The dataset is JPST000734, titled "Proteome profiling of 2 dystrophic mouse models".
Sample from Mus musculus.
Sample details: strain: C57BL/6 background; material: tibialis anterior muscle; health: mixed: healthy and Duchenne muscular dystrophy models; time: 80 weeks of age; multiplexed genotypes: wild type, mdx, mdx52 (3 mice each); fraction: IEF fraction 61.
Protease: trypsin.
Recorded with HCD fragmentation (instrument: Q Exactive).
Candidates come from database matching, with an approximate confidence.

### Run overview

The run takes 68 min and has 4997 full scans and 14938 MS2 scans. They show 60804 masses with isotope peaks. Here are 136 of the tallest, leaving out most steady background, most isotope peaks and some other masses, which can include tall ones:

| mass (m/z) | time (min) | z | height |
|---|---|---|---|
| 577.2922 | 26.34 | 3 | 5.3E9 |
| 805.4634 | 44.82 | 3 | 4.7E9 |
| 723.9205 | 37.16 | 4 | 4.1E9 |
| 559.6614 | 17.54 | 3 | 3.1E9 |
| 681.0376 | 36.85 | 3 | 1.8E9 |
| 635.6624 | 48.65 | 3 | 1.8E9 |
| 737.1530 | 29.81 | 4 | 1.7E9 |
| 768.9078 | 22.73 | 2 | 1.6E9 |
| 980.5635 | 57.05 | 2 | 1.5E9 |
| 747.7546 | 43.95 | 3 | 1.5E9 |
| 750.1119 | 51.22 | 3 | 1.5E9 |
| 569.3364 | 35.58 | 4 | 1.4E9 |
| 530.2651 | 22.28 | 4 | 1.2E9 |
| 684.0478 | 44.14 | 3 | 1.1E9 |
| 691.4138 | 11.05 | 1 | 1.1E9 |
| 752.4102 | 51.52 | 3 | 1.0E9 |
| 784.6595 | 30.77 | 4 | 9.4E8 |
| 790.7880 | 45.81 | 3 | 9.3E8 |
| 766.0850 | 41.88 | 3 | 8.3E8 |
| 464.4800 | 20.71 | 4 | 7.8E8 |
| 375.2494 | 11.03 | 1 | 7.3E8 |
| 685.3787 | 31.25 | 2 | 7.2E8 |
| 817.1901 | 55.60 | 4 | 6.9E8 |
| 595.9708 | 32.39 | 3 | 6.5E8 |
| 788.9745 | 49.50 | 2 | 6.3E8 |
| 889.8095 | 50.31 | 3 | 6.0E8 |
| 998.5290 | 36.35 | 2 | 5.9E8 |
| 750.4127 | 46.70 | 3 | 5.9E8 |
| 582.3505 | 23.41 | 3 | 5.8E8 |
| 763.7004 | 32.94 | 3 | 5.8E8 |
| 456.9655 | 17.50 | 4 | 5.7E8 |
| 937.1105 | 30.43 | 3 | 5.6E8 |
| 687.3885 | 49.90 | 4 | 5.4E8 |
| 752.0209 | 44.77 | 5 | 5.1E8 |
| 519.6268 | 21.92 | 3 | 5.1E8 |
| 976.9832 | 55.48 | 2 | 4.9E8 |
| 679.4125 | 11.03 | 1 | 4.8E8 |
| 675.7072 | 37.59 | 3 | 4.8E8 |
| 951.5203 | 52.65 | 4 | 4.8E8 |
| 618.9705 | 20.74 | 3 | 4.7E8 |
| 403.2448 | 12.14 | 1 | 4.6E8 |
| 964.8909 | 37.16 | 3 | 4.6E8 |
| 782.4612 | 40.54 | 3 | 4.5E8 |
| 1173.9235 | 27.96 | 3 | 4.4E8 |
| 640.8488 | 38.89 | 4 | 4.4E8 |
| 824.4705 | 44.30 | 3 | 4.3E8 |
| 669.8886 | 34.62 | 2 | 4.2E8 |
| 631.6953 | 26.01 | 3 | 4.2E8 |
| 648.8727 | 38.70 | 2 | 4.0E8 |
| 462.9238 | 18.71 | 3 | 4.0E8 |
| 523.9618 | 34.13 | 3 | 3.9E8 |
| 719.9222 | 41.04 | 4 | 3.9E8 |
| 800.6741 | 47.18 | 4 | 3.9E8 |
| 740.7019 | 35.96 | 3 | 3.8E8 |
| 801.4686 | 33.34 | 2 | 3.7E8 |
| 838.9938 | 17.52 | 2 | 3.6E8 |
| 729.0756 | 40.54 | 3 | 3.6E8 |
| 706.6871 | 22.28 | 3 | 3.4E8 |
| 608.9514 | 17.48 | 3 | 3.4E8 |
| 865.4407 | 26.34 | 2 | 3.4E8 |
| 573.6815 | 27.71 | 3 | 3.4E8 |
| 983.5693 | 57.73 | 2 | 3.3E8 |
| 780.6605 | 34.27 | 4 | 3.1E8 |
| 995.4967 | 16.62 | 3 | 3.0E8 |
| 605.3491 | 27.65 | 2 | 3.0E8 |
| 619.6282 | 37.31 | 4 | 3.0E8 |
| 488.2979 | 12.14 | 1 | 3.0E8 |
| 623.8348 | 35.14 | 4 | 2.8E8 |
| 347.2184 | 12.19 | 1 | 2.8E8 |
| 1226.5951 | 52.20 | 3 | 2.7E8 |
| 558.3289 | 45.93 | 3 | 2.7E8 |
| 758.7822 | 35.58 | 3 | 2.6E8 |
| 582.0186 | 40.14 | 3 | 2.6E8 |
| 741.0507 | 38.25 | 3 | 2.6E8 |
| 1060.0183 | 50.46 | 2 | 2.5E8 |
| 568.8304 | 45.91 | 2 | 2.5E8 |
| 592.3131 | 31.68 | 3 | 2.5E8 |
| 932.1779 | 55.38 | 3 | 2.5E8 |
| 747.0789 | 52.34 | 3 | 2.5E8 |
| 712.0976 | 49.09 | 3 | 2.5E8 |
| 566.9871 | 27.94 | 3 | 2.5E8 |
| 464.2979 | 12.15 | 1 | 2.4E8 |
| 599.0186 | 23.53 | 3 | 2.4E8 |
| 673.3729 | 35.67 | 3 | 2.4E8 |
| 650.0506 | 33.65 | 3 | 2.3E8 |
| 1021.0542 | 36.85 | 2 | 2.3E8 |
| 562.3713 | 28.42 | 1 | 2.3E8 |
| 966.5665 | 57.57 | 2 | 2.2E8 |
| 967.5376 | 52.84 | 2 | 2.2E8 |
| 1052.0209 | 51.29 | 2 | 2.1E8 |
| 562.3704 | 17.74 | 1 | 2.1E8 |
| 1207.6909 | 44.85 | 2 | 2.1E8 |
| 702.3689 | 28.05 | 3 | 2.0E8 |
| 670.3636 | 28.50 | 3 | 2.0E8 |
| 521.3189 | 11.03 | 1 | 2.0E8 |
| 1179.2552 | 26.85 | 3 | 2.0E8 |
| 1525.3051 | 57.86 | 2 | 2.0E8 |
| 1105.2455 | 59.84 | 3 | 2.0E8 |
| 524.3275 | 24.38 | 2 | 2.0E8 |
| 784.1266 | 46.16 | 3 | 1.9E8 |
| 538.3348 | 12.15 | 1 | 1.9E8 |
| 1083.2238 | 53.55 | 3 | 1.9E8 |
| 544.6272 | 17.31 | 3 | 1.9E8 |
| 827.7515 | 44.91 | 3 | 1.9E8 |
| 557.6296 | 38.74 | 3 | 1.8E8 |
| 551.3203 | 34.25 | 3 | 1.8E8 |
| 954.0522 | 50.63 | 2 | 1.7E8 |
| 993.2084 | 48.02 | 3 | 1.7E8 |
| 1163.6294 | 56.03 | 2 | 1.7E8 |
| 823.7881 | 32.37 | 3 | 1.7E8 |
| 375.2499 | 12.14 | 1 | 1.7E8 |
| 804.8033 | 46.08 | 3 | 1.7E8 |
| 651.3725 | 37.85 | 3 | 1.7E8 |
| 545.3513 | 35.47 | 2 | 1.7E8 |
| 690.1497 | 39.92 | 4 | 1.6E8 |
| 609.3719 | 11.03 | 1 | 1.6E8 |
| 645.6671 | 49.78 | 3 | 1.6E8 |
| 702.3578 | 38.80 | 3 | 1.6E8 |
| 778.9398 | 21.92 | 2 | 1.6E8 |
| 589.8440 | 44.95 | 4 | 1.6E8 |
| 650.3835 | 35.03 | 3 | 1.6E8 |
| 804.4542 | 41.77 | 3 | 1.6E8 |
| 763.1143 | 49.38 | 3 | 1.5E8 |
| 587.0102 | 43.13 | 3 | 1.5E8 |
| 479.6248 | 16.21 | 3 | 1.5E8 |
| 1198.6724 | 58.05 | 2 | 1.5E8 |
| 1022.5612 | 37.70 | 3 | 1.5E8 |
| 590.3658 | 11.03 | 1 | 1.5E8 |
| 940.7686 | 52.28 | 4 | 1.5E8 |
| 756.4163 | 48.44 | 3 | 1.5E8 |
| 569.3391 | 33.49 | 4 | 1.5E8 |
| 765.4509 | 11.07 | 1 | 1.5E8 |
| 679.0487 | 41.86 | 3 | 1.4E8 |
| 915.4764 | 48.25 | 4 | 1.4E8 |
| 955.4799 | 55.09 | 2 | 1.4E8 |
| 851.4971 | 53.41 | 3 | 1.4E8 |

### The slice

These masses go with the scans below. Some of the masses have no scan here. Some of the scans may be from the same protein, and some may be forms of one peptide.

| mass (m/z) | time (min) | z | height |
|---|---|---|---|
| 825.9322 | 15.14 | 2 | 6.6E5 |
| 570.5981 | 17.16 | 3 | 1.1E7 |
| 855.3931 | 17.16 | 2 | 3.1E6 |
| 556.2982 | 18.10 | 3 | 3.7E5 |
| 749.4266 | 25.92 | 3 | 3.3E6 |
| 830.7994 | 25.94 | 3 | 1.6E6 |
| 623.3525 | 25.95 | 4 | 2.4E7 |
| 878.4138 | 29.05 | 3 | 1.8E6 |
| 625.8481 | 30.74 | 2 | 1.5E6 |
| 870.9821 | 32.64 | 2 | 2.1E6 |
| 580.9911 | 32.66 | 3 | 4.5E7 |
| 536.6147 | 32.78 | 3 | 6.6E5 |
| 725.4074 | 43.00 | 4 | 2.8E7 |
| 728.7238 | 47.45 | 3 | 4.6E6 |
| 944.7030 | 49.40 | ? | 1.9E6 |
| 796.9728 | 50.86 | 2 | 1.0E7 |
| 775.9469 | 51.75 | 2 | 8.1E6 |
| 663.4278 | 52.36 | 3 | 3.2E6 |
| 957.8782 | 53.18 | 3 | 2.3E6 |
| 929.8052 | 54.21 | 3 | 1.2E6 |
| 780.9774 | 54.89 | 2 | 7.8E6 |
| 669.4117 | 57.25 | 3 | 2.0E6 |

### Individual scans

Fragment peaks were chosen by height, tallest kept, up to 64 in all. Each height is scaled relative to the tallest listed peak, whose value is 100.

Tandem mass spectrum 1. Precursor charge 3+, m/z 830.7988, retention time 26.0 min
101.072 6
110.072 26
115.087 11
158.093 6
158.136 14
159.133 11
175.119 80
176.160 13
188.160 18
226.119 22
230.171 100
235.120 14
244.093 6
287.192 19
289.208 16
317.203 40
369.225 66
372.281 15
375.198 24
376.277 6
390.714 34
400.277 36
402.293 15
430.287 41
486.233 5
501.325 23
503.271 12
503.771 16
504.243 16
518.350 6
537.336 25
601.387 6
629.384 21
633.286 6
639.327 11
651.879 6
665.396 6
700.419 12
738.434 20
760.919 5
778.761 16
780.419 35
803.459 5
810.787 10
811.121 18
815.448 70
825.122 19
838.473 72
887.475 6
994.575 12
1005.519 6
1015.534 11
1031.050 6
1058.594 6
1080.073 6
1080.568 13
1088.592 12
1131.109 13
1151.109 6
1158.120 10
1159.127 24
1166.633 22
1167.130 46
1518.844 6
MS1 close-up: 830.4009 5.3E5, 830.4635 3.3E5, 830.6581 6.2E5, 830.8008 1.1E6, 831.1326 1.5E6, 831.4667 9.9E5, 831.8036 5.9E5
Rank 1: (tmt)-SLAQADAEK(tmt)QK(tmt)EEAER (prob. 0.99)
Labelled peaks:
101.072: imm Q
158.093: y1-NH3
175.119: y1
230.171: tag ion
289.208: a1
317.203: b1
375.198: y3
402.293: a2
430.287: b2
486.233: y4-H2O
501.325: b3
504.243: y4
601.387: a4
629.384: b4
633.286: y5
700.419: b5
738.434: y8^2
815.448: b6
825.122: precursor-NH3^3
838.473: y10^2
887.475: y11-NH3^2
1015.534: b8
1031.050: y14^2
1058.594: b13^2

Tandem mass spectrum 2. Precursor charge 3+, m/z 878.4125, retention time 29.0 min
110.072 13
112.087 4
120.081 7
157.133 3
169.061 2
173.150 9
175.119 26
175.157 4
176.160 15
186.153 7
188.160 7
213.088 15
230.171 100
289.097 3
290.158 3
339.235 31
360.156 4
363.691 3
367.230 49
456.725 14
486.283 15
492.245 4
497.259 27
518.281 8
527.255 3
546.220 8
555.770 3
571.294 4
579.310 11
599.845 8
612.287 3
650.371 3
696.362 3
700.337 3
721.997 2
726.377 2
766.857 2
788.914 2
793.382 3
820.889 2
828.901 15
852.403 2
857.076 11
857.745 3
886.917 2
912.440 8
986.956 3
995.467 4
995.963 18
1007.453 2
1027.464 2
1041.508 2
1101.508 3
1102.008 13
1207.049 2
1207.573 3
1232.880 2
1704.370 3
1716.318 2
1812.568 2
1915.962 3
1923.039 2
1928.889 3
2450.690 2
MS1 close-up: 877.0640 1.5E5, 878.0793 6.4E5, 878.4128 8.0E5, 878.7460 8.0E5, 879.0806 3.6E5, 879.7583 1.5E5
Rank 1: (tmt)-HPDFADAC(cam)GLM(ox)NNNIEEQRR at M+1 (prob. 0.70)
Labelled peaks:
110.072: imm H
112.087: imm R-NH3
120.081: imm F
175.119: y1
230.171: tag ion
289.097: internal AC(cam)G
290.158: b3^2
339.235: a1
360.156: internal PDF
363.691: b4^2
367.230: b1
456.725: b6^2
492.245: b7^2
546.220: internal PDFAD
571.294: y4-NH3
579.310: b3
700.337: y5-NH3
726.377: b4
912.440: b6
995.467: y17-CH4SO^2
995.963: y17-CH4SO^2 M+1
1027.464: y17^2
1041.508: y8-NH3

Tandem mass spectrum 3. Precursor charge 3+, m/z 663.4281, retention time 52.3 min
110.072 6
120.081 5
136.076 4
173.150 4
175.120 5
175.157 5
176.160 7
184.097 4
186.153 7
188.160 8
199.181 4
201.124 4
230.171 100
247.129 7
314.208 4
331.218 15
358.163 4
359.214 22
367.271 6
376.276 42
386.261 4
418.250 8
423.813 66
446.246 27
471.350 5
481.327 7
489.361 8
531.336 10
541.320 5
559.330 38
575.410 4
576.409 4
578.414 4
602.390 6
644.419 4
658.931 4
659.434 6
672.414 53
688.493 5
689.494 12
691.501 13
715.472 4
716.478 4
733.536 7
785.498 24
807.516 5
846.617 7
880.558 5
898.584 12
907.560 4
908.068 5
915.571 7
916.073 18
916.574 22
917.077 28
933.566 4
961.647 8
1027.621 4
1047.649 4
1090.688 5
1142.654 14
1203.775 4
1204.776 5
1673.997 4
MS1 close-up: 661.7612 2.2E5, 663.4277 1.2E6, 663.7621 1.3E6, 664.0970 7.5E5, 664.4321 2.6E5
Rank 1: (tmt)-ESLLLLEDIK(tmt)K(tmt) (prob. 0.99)
Labelled peaks:
201.124: internal SL
230.171: tag ion
314.208: internal SLL
331.218: a1
358.163: internal LED
359.214: b1
367.271: y2^2
376.276: y1
418.250: a2
423.813: y3^2
446.246: b2
471.350: internal IK(tmt)
481.327: y4^2
531.336: a3
541.320: b3-H2O
559.330: b3
602.390: y6^2
644.419: a4
658.931: y7^2
659.434: y7^2 M+1
672.414: b4
715.472: y8^2
733.536: y2
785.498: b5
846.617: y3
898.584: b6
961.647: y4
1027.621: b7
1090.688: y5
1142.654: b8
1203.775: y6
1204.776: y6 M+1

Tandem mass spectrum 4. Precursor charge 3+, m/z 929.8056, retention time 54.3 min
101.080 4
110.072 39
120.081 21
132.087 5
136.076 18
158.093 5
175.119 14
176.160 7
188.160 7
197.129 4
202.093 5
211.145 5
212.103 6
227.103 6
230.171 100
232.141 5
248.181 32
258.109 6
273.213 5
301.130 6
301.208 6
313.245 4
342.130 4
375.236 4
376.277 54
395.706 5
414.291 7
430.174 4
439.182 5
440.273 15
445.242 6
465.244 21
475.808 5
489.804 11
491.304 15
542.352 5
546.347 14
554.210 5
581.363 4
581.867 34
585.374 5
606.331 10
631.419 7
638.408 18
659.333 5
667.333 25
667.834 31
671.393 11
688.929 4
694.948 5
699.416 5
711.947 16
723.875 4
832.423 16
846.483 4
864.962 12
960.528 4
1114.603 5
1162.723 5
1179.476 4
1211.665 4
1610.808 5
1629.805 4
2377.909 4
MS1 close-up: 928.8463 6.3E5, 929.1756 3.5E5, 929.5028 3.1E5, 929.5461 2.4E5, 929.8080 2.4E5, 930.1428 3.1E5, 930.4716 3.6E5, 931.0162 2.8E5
Rank 1: (tmt)-RGW(diox)EVLESDLYAM(ox)NFNPIISR (prob. 0.70)
Labelled peaks:
120.081: imm F
136.076: imm Y
158.093: y1-NH3
175.119: y1
230.171: tag ion
375.236: y3
395.706: b4^2
445.242: b5^2
585.374: y5
667.333: b9^2
667.834: b9^2 M+1
699.416: y6
723.875: b10^2
846.483: y7
960.528: y8
1114.603: y10-CH4SO

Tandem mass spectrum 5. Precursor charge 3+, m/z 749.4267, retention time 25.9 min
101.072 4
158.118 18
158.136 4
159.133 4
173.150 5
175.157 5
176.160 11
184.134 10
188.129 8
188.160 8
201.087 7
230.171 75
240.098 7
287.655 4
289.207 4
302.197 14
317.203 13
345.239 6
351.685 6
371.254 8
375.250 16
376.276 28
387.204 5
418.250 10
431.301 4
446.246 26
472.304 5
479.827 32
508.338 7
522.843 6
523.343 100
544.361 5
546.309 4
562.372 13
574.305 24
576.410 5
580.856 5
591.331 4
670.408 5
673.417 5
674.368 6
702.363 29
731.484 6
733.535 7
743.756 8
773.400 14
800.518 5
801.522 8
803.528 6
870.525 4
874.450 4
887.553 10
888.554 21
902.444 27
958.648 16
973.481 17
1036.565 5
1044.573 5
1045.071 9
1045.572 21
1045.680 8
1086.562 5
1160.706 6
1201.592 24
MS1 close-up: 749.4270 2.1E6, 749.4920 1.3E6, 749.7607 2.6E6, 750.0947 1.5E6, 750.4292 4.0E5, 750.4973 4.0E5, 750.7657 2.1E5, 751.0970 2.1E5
Rank 1: (tmt)-SEQQAEALDSPQK(tmt)K(tmt) (prob. 0.99)
Labelled peaks:
101.072: imm Q
201.087: internal AE
230.171: tag ion
289.207: a1
317.203: b1
376.276: y1
418.250: a2
431.301: y3^2
446.246: b2
479.827: y4^2
523.343: y5^2
546.309: a3
574.305: b3
580.856: y6^2
670.408: internal SPQK(tmt)
674.368: a4
702.363: b4
733.535: y2
743.756: precursor-NH3^3
773.400: b5
874.450: a6
902.444: b6
958.648: y4
973.481: b7
1045.680: y5
1086.562: b8
1160.706: y6
1201.592: b9

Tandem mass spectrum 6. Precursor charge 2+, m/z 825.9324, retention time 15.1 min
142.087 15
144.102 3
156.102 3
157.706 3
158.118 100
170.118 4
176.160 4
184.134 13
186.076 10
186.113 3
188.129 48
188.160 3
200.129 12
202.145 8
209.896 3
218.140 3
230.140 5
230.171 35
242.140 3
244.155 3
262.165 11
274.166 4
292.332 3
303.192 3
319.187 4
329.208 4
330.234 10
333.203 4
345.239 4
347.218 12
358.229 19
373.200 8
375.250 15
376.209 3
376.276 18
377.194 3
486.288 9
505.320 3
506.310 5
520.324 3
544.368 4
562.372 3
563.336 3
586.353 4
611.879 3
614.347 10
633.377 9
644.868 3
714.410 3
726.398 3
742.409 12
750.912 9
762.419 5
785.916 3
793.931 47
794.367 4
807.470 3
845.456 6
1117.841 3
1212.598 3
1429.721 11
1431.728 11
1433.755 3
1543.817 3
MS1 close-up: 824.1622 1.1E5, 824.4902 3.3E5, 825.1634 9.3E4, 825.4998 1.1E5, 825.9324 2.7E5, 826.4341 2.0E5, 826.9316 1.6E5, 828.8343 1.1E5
Rank 1: (tmt)-QQQQM(ox)EQEK(tmt) (prob. 0.99)
Labelled peaks:
230.171: tag ion
330.234: a1
358.229: b1
373.200: y4-NH3^2
376.276: y1
486.288: b2
505.320: y2
586.353: a3
614.347: b3
633.377: y3
714.410: a4
742.409: b4
762.419: y4
793.931: precursor-CH4SO^2
845.456: y5-CH4SO

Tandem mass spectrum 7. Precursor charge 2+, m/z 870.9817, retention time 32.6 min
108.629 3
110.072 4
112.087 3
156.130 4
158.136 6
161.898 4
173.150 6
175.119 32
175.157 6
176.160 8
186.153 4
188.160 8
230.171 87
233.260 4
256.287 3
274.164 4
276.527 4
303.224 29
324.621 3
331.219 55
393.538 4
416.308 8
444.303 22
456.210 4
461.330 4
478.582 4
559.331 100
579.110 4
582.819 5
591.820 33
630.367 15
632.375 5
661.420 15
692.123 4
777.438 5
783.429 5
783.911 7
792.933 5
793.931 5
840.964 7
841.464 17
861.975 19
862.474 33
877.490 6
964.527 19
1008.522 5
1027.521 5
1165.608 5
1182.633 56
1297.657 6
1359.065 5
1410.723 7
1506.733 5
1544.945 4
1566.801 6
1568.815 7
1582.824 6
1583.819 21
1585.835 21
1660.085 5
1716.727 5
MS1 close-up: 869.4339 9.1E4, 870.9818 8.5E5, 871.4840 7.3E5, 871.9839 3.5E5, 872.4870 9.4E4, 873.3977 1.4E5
Rank 1: (tmt)-TLDAFSSEK(tmt)ER (prob. 0.99)
Labelled peaks:
112.087: imm R-NH3
175.119: y1
230.171: tag ion
303.224: a1
331.219: b1
416.308: a2
444.303: b2
559.331: b3
582.819: y8-H2O^2
591.820: y8^2
630.367: b4
661.420: y3
777.438: b5
861.975: precursor-H2O^2
862.474: precursor-NH3^2
877.490: y5
964.527: y6
1165.608: y8-NH3
1182.633: y8
1297.657: y9

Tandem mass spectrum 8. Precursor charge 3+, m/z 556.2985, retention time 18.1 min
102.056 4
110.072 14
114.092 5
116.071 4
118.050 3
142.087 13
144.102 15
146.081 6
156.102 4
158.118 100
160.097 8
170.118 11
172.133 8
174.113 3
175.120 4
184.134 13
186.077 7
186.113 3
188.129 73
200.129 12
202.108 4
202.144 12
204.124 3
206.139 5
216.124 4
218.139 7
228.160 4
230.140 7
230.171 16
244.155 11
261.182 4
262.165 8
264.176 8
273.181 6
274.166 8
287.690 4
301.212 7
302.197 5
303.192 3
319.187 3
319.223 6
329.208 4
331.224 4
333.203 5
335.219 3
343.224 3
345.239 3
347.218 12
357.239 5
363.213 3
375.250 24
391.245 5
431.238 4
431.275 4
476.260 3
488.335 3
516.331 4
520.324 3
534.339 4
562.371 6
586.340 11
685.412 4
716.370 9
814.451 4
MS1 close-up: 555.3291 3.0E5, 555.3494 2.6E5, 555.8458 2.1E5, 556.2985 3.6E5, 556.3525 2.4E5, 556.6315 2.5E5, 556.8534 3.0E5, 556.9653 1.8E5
Rank 1: (tmt)-QK(succ)VEHGVEGAQR (prob. 0.30)
Labelled peaks:
102.056: imm E
110.072: imm H
175.120: y1
216.124: y4^2
230.171: tag ion
431.238: y4
476.260: b5^2
586.340: b2
685.412: b3
716.370: y7
814.451: b4

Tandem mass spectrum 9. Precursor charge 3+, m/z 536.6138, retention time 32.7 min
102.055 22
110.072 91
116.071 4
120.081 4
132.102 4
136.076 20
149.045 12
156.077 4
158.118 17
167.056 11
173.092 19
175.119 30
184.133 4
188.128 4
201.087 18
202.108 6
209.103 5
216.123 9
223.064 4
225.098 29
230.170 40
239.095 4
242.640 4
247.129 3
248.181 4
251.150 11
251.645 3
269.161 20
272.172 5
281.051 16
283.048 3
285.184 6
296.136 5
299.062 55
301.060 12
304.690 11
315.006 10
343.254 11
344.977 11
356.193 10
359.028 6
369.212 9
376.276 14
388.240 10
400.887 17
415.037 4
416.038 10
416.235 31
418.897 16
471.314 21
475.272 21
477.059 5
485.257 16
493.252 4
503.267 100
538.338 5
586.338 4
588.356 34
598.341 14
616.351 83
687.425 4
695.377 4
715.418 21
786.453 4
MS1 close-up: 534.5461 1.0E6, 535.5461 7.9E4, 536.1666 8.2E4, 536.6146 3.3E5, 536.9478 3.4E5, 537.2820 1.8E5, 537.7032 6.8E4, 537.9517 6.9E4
Rank 1: (tmt)-GESLVAEEAHSHL (prob. 0.99)
Labelled peaks:
102.055: imm E
110.072: imm H
132.102: y1
173.092: internal AE-CO
201.087: internal AE
209.103: internal AH
225.098: internal HS
230.170: tag ion
247.129: y4^2
251.150: y2-H2O
269.161: y2
296.136: internal AHS
356.193: y3
388.240: a2
416.235: b2
475.272: a3
485.257: b3-H2O
493.252: y4
503.267: b3
588.356: a4
598.341: b4-H2O
616.351: b4
687.425: a5
715.418: b5
786.453: b6

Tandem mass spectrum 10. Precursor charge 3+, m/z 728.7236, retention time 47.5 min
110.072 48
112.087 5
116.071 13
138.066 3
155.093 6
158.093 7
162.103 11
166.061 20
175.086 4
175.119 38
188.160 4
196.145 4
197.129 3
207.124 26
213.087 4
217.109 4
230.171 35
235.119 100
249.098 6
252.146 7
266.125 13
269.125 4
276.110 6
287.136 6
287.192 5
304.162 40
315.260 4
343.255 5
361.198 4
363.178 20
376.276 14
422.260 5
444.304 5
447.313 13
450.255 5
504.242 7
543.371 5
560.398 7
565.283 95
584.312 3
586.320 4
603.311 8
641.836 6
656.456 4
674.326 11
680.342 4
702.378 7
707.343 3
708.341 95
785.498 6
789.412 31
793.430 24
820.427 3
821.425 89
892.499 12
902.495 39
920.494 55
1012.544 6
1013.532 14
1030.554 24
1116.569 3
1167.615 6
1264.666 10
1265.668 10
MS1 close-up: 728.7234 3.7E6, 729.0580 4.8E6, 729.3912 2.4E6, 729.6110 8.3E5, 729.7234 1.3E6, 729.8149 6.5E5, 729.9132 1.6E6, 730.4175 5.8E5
Rank 1: (tmt)-GYDE(me)LVPHQISVVAEER (prob. 0.90)
Labelled peaks:
110.072: imm H
112.087: imm R-NH3
158.093: y1-NH3
175.119: y1
197.129: internal VP
207.124: internal PH-CO
217.109: y3^2
230.171: tag ion
235.119: internal PH
266.125: internal HQ
287.136: y2-NH3
287.192: b1
304.162: y2
363.178: internal PHQ
422.260: a2
450.255: b2
504.242: y4
565.283: b3
584.312: y10^2
603.311: y5
641.836: b9^2
680.342: a4
702.378: y6
708.341: b4
789.412: y7
793.430: a5
821.425: b5
892.499: a6
902.495: y8
920.494: b6
1012.544: y9-H2O
1013.532: y9-NH3
1030.554: y9
1167.615: y10
1264.666: y11
1265.668: y11 M+1

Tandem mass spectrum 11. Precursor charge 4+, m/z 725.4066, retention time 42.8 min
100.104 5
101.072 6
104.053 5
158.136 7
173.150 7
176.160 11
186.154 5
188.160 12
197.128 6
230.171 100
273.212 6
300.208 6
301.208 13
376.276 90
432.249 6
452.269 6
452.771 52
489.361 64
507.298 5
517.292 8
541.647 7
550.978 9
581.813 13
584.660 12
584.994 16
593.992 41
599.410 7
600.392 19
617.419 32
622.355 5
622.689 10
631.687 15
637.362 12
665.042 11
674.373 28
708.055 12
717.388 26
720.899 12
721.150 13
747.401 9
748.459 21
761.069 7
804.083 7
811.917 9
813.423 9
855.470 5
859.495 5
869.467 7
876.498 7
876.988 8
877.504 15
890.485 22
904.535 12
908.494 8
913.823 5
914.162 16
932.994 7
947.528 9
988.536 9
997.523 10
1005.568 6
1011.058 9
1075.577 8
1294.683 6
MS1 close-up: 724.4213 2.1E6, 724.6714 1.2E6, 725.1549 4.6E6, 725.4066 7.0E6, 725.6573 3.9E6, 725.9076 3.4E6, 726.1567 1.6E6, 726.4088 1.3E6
Rank 1: (tmt)-AMK(tmt)DEEK(tmt)MELQEMQLK(tmt) at M+1 (prob. 0.90)
Labelled peaks:
101.072: imm Q
104.053: imm M
230.171: tag ion
273.212: a1
301.208: b1
376.276: y1
432.249: b2
452.771: b4^2
489.361: y2
507.298: b7^3
517.292: b5^2
550.978: b8^3
581.813: b6^2
593.992: b9^3
599.410: y3-H2O
600.392: y3-NH3
617.419: y3
622.355: y11^3
622.689: y11^3 M+1
631.687: b10^3
674.373: b11^3
717.388: b12^3
720.899: precursor-NH3^4
721.150: precursor-NH3^4 M+1
748.459: y4
761.069: b13^3
859.495: y5-H2O
877.504: y5
890.485: b9^2
904.535: b4
988.536: y6-NH3
1005.568: y6
1011.058: b11^2
1075.577: b12^2

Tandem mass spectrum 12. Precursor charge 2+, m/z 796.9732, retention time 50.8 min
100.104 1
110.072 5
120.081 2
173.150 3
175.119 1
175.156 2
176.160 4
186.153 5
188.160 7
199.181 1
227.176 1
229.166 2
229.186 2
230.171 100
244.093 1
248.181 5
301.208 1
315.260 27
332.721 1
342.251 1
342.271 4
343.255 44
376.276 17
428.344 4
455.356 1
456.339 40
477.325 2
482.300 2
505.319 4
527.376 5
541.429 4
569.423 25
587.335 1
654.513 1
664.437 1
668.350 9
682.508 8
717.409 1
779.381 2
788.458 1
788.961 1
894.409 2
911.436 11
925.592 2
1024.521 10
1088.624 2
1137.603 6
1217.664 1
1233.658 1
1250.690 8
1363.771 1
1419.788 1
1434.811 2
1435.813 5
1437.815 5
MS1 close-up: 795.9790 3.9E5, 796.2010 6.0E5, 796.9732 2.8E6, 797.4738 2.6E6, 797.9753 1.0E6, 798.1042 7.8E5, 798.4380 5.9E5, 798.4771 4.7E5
Rank 1: (tmt)-ILLLNEM(diox)EK(tmt) (prob. 0.90)
Labelled peaks:
199.181: internal LL-CO
227.176: internal LL
230.171: tag ion
244.093: internal NE
315.260: a1
343.255: b1
376.276: y1
428.344: a2
456.339: b2
505.319: y2
541.429: a3
569.423: b3
654.513: a4
668.350: y3
682.508: b4
779.381: y4-H2O
788.458: precursor-NH3^2
788.961: precursor-NH3^2 M+1
894.409: y5-NH3
911.436: y5
925.592: b6
1024.521: y6
1088.624: b7
1137.603: y7
1217.664: b8
1233.658: y8-NH3
1250.690: y8

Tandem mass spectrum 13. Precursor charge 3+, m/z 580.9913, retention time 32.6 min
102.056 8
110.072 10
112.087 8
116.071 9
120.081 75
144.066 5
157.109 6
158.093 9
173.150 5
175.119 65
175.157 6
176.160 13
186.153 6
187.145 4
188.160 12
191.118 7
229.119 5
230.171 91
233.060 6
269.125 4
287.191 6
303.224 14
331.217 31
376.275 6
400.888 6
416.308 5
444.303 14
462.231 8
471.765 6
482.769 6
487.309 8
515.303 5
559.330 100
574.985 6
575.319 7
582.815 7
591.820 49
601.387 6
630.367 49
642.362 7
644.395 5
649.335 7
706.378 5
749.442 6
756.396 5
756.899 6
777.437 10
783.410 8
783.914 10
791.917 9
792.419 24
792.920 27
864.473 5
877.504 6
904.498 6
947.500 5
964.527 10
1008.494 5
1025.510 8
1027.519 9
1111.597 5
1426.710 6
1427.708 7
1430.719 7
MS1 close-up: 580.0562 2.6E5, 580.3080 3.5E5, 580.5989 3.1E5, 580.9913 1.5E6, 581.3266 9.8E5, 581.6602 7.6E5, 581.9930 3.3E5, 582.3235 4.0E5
The same neutral mass as scan 7, at another charge and at about the same time. Shared peaks include scan 7's b1, b2, b3, b4, b5, y1, y6 and y8^2.
Rank 1: (tmt)-TLDAFSSEK(tmt)ER (prob. 0.99)
Labelled peaks:
102.056: imm E
112.087: imm R-NH3
120.081: imm F
157.109: y1-H2O
158.093: y1-NH3
175.119: y1
229.119: internal LD
230.171: tag ion
303.224: a1
331.217: b1
416.308: a2
444.303: b2
482.769: y6^2
487.309: internal EK(tmt)
559.330: b3
574.985: precursor-H2O^3
575.319: precursor-NH3^3
582.815: y8-H2O^2
591.820: y8^2
630.367: b4
644.395: y3-NH3
649.335: y9^2
749.442: a5
777.437: b5
864.473: b6
947.500: y6-NH3
964.527: y6
1111.597: y7

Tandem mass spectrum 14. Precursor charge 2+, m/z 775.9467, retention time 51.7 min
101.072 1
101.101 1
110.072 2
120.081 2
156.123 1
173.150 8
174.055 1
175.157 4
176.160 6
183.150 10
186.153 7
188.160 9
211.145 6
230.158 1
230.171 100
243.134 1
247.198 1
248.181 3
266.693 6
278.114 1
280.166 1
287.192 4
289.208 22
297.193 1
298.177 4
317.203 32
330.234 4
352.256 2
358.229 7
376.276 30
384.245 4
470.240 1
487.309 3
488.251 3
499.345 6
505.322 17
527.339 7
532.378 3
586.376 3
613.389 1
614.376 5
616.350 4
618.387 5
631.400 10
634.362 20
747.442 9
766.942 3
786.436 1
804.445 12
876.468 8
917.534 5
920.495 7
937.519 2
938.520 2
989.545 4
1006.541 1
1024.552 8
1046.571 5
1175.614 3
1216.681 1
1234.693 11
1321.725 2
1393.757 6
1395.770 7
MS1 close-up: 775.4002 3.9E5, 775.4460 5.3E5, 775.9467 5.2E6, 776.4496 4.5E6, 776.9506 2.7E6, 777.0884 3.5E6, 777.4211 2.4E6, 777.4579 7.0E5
Rank 1: (tmt)-SPLSW(kyn)IEEK(tmt) (prob. 0.90)
Labelled peaks:
183.150: internal PL-CO
211.145: internal PL
230.171: tag ion
243.134: internal IE
278.114: internal SW(kyn)
280.166: internal PLS-H2O
289.208: a1
298.177: internal PLS
317.203: b1
376.276: y1
487.309: y2-H2O
488.251: internal PLSW(kyn)
499.345: a3
505.322: y2
527.339: b3
586.376: a4
614.376: b4
616.350: y3-H2O
634.362: y3
747.442: y4
766.942: precursor-H2O^2
786.436: b5-H2O
804.445: b5
917.534: b6
920.495: y5-NH3
937.519: y5
938.520: y5 M+1
1006.541: y6-H2O
1024.552: y6
1046.571: b7
1175.614: b8
1216.681: y8-H2O
1234.693: y8

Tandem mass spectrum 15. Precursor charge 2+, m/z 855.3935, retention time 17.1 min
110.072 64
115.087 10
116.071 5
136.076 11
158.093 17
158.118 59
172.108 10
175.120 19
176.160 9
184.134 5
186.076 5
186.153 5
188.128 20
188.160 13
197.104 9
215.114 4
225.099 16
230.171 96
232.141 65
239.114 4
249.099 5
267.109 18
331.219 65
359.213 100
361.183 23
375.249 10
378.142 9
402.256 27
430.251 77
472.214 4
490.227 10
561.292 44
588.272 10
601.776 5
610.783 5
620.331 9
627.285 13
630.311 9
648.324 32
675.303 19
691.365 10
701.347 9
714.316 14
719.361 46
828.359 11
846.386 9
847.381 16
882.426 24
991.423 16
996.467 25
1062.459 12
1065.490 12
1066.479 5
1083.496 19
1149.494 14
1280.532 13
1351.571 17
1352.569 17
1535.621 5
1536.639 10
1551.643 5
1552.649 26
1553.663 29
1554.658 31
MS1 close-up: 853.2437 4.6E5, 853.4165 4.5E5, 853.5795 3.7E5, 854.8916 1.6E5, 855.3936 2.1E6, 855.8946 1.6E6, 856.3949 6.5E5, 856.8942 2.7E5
Rank 1: (tmt)-EAMSAYNSHEEGR (prob. 0.99)
Labelled peaks:
110.072: imm H
136.076: imm Y
158.093: y1-NH3
175.120: y1
197.104: internal SH-CO
215.114: y2-NH3
225.099: internal SH
230.171: tag ion
232.141: y2
239.114: internal HE-CO
249.099: internal HE-H2O
267.109: internal HE
331.219: a1
359.213: b1
361.183: y3
402.256: a2
430.251: b2
472.214: y4-H2O
490.227: y4
561.292: b3
601.776: b9-H2O^2
610.783: b9^2
620.331: a4
627.285: y5
630.311: b4-H2O
648.324: b4
675.303: b10^2
691.365: a5
701.347: b5-H2O
714.316: y6
719.361: b5
828.359: y7
846.386: precursor-H2O^2
882.426: b6
991.423: y8
996.467: b7
1062.459: y9
1065.490: b8-H2O
1066.479: b8-NH3
1083.496: b8
1149.494: y10
1280.532: y11
1351.571: y12
1352.569: y12 M+1

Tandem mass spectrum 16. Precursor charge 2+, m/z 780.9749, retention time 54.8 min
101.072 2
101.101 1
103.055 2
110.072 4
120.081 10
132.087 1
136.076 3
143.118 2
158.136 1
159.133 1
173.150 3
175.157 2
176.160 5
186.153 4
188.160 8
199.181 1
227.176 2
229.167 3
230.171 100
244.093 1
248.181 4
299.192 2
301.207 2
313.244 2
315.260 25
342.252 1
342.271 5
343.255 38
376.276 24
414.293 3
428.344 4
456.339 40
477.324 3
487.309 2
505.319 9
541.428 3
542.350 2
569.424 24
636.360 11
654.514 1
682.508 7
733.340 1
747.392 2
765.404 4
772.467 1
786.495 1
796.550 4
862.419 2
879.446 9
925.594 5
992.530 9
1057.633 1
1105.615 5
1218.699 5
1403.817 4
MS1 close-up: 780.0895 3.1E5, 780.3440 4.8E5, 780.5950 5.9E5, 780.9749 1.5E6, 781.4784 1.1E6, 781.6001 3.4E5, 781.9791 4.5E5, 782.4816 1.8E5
Against scan 12, this peptide measures about 32.00 Da lighter. Shared peaks include scan 12's b1, b2, b3, b4, b6, y1 and y2. Moved by the same mass: that scan's y3 to 636.360, y5 to 879.446, y6 to 992.530, y7 to 1105.615, y8 to 1218.699.
Rank 1: (tmt)-ILLLNEMEK(tmt) (prob. 0.99)
Labelled peaks:
199.181: internal LL-CO
227.176: internal LL
230.171: tag ion
244.093: internal NE
315.260: a1
343.255: b1
376.276: y1
428.344: a2
456.339: b2
487.309: y2-H2O
505.319: y2
541.428: a3
569.424: b3
636.360: y3
654.514: a4
682.508: b4
747.392: y4-H2O
765.404: y4
772.467: precursor-NH3^2
796.550: b5
862.419: y5-NH3
879.446: y5
925.594: b6
992.530: y6
1105.615: y7
1218.699: y8

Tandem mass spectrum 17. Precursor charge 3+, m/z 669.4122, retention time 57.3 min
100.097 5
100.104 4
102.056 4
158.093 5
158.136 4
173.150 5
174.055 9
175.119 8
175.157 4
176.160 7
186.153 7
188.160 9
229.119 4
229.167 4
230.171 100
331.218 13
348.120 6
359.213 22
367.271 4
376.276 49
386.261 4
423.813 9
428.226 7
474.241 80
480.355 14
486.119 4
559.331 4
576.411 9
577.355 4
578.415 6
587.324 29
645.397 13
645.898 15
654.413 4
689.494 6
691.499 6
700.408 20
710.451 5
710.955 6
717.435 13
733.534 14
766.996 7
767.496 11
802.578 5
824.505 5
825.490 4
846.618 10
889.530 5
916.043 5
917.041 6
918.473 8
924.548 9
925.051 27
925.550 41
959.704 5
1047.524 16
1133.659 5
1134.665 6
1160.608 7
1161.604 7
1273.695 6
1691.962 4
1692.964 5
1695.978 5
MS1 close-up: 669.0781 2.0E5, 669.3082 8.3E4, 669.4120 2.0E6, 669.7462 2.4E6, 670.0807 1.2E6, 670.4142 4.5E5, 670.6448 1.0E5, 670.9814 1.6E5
Rank 1: (tmt)-VVPEM(diox)TEILK(tmt)K(tmt) (prob. 0.85)
Labelled peaks:
102.056: imm E
230.171: tag ion
367.271: y2^2
376.276: y1
423.813: y3^2
480.355: y4^2
733.534: y2
846.618: y3
918.473: b6
959.704: y4
1047.524: b7
1160.608: b8
1161.604: b8 M+1
1273.695: b9

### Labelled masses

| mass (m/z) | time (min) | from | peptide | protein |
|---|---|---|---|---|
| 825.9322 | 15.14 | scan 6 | (tmt)-QQQQM(ox)EQEK(tmt) | Plec |
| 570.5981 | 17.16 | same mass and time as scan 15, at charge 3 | (tmt)-EAMSAYNSHEEGR | Agl |
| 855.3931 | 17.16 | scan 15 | (tmt)-EAMSAYNSHEEGR | Agl |
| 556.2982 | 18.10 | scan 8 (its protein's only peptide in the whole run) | (tmt)-QK(succ)VEHGVEGAQR (only a guess) | Jph2, if the peptide is right (rests on one peptide) |
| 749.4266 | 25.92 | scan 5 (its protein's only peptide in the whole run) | (tmt)-SEQQAEALDSPQK(tmt)K(tmt) | Lrrfip1 (rests on one peptide) |
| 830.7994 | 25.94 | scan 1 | (tmt)-SLAQADAEK(tmt)QK(tmt)EEAER | Plec |
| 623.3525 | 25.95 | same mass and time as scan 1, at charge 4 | (tmt)-SLAQADAEK(tmt)QK(tmt)EEAER | Plec |
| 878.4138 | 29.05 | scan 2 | (tmt)-HPDFADAC(cam)GLM(ox)NNNIEEQRR at M+1 (uncertain) | Dnm1l, if the peptide is right |
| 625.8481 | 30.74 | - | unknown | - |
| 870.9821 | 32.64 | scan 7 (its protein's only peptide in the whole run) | (tmt)-TLDAFSSEK(tmt)ER | Cpped1 (rests on one peptide) |
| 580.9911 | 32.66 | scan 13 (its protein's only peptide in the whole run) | (tmt)-TLDAFSSEK(tmt)ER | Cpped1 (rests on one peptide) |
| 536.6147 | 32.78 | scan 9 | (tmt)-GESLVAEEAHSHL | Obscn |
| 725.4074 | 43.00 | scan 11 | (tmt)-AMK(tmt)DEEK(tmt)MELQEMQLK(tmt) at M+1 | Tpm2 |
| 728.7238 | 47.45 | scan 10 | (tmt)-GYDE(me)LVPHQISVVAEER | Agl |
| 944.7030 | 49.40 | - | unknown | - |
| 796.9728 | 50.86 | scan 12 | (tmt)-ILLLNEM(diox)EK(tmt) | Agl |
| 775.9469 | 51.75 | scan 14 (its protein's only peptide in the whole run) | (tmt)-SPLSW(kyn)IEEK(tmt) | Blvra (rests on one peptide) |
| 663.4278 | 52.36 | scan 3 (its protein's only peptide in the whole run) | (tmt)-ESLLLLEDIK(tmt)K(tmt) | Prorp (rests on one peptide) |
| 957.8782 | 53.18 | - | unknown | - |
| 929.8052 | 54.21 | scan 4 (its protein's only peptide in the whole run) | (tmt)-RGW(diox)EVLESDLYAM(ox)NFNPIISR (uncertain) | Nqo1, if the peptide is right (rests on one peptide) |
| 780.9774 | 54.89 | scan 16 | (tmt)-ILLLNEMEK(tmt) | Agl |
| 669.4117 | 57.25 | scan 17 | (tmt)-VVPEM(diox)TEILK(tmt)K(tmt) | Etfa |

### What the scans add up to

- Scans 1 and 6: 2 peptides of Plectin (Plec, Q9QXS1). These scans cover residues 1801-1816 and 2682-2690 of its 4691 residues.
- Scans 10, 12, 15 and 16: 3 peptides of Glycogen debranching enzyme (Agl, F8VPN4). These scans cover residues 9-17, 579-591 and 659-675 of its 1532 residues.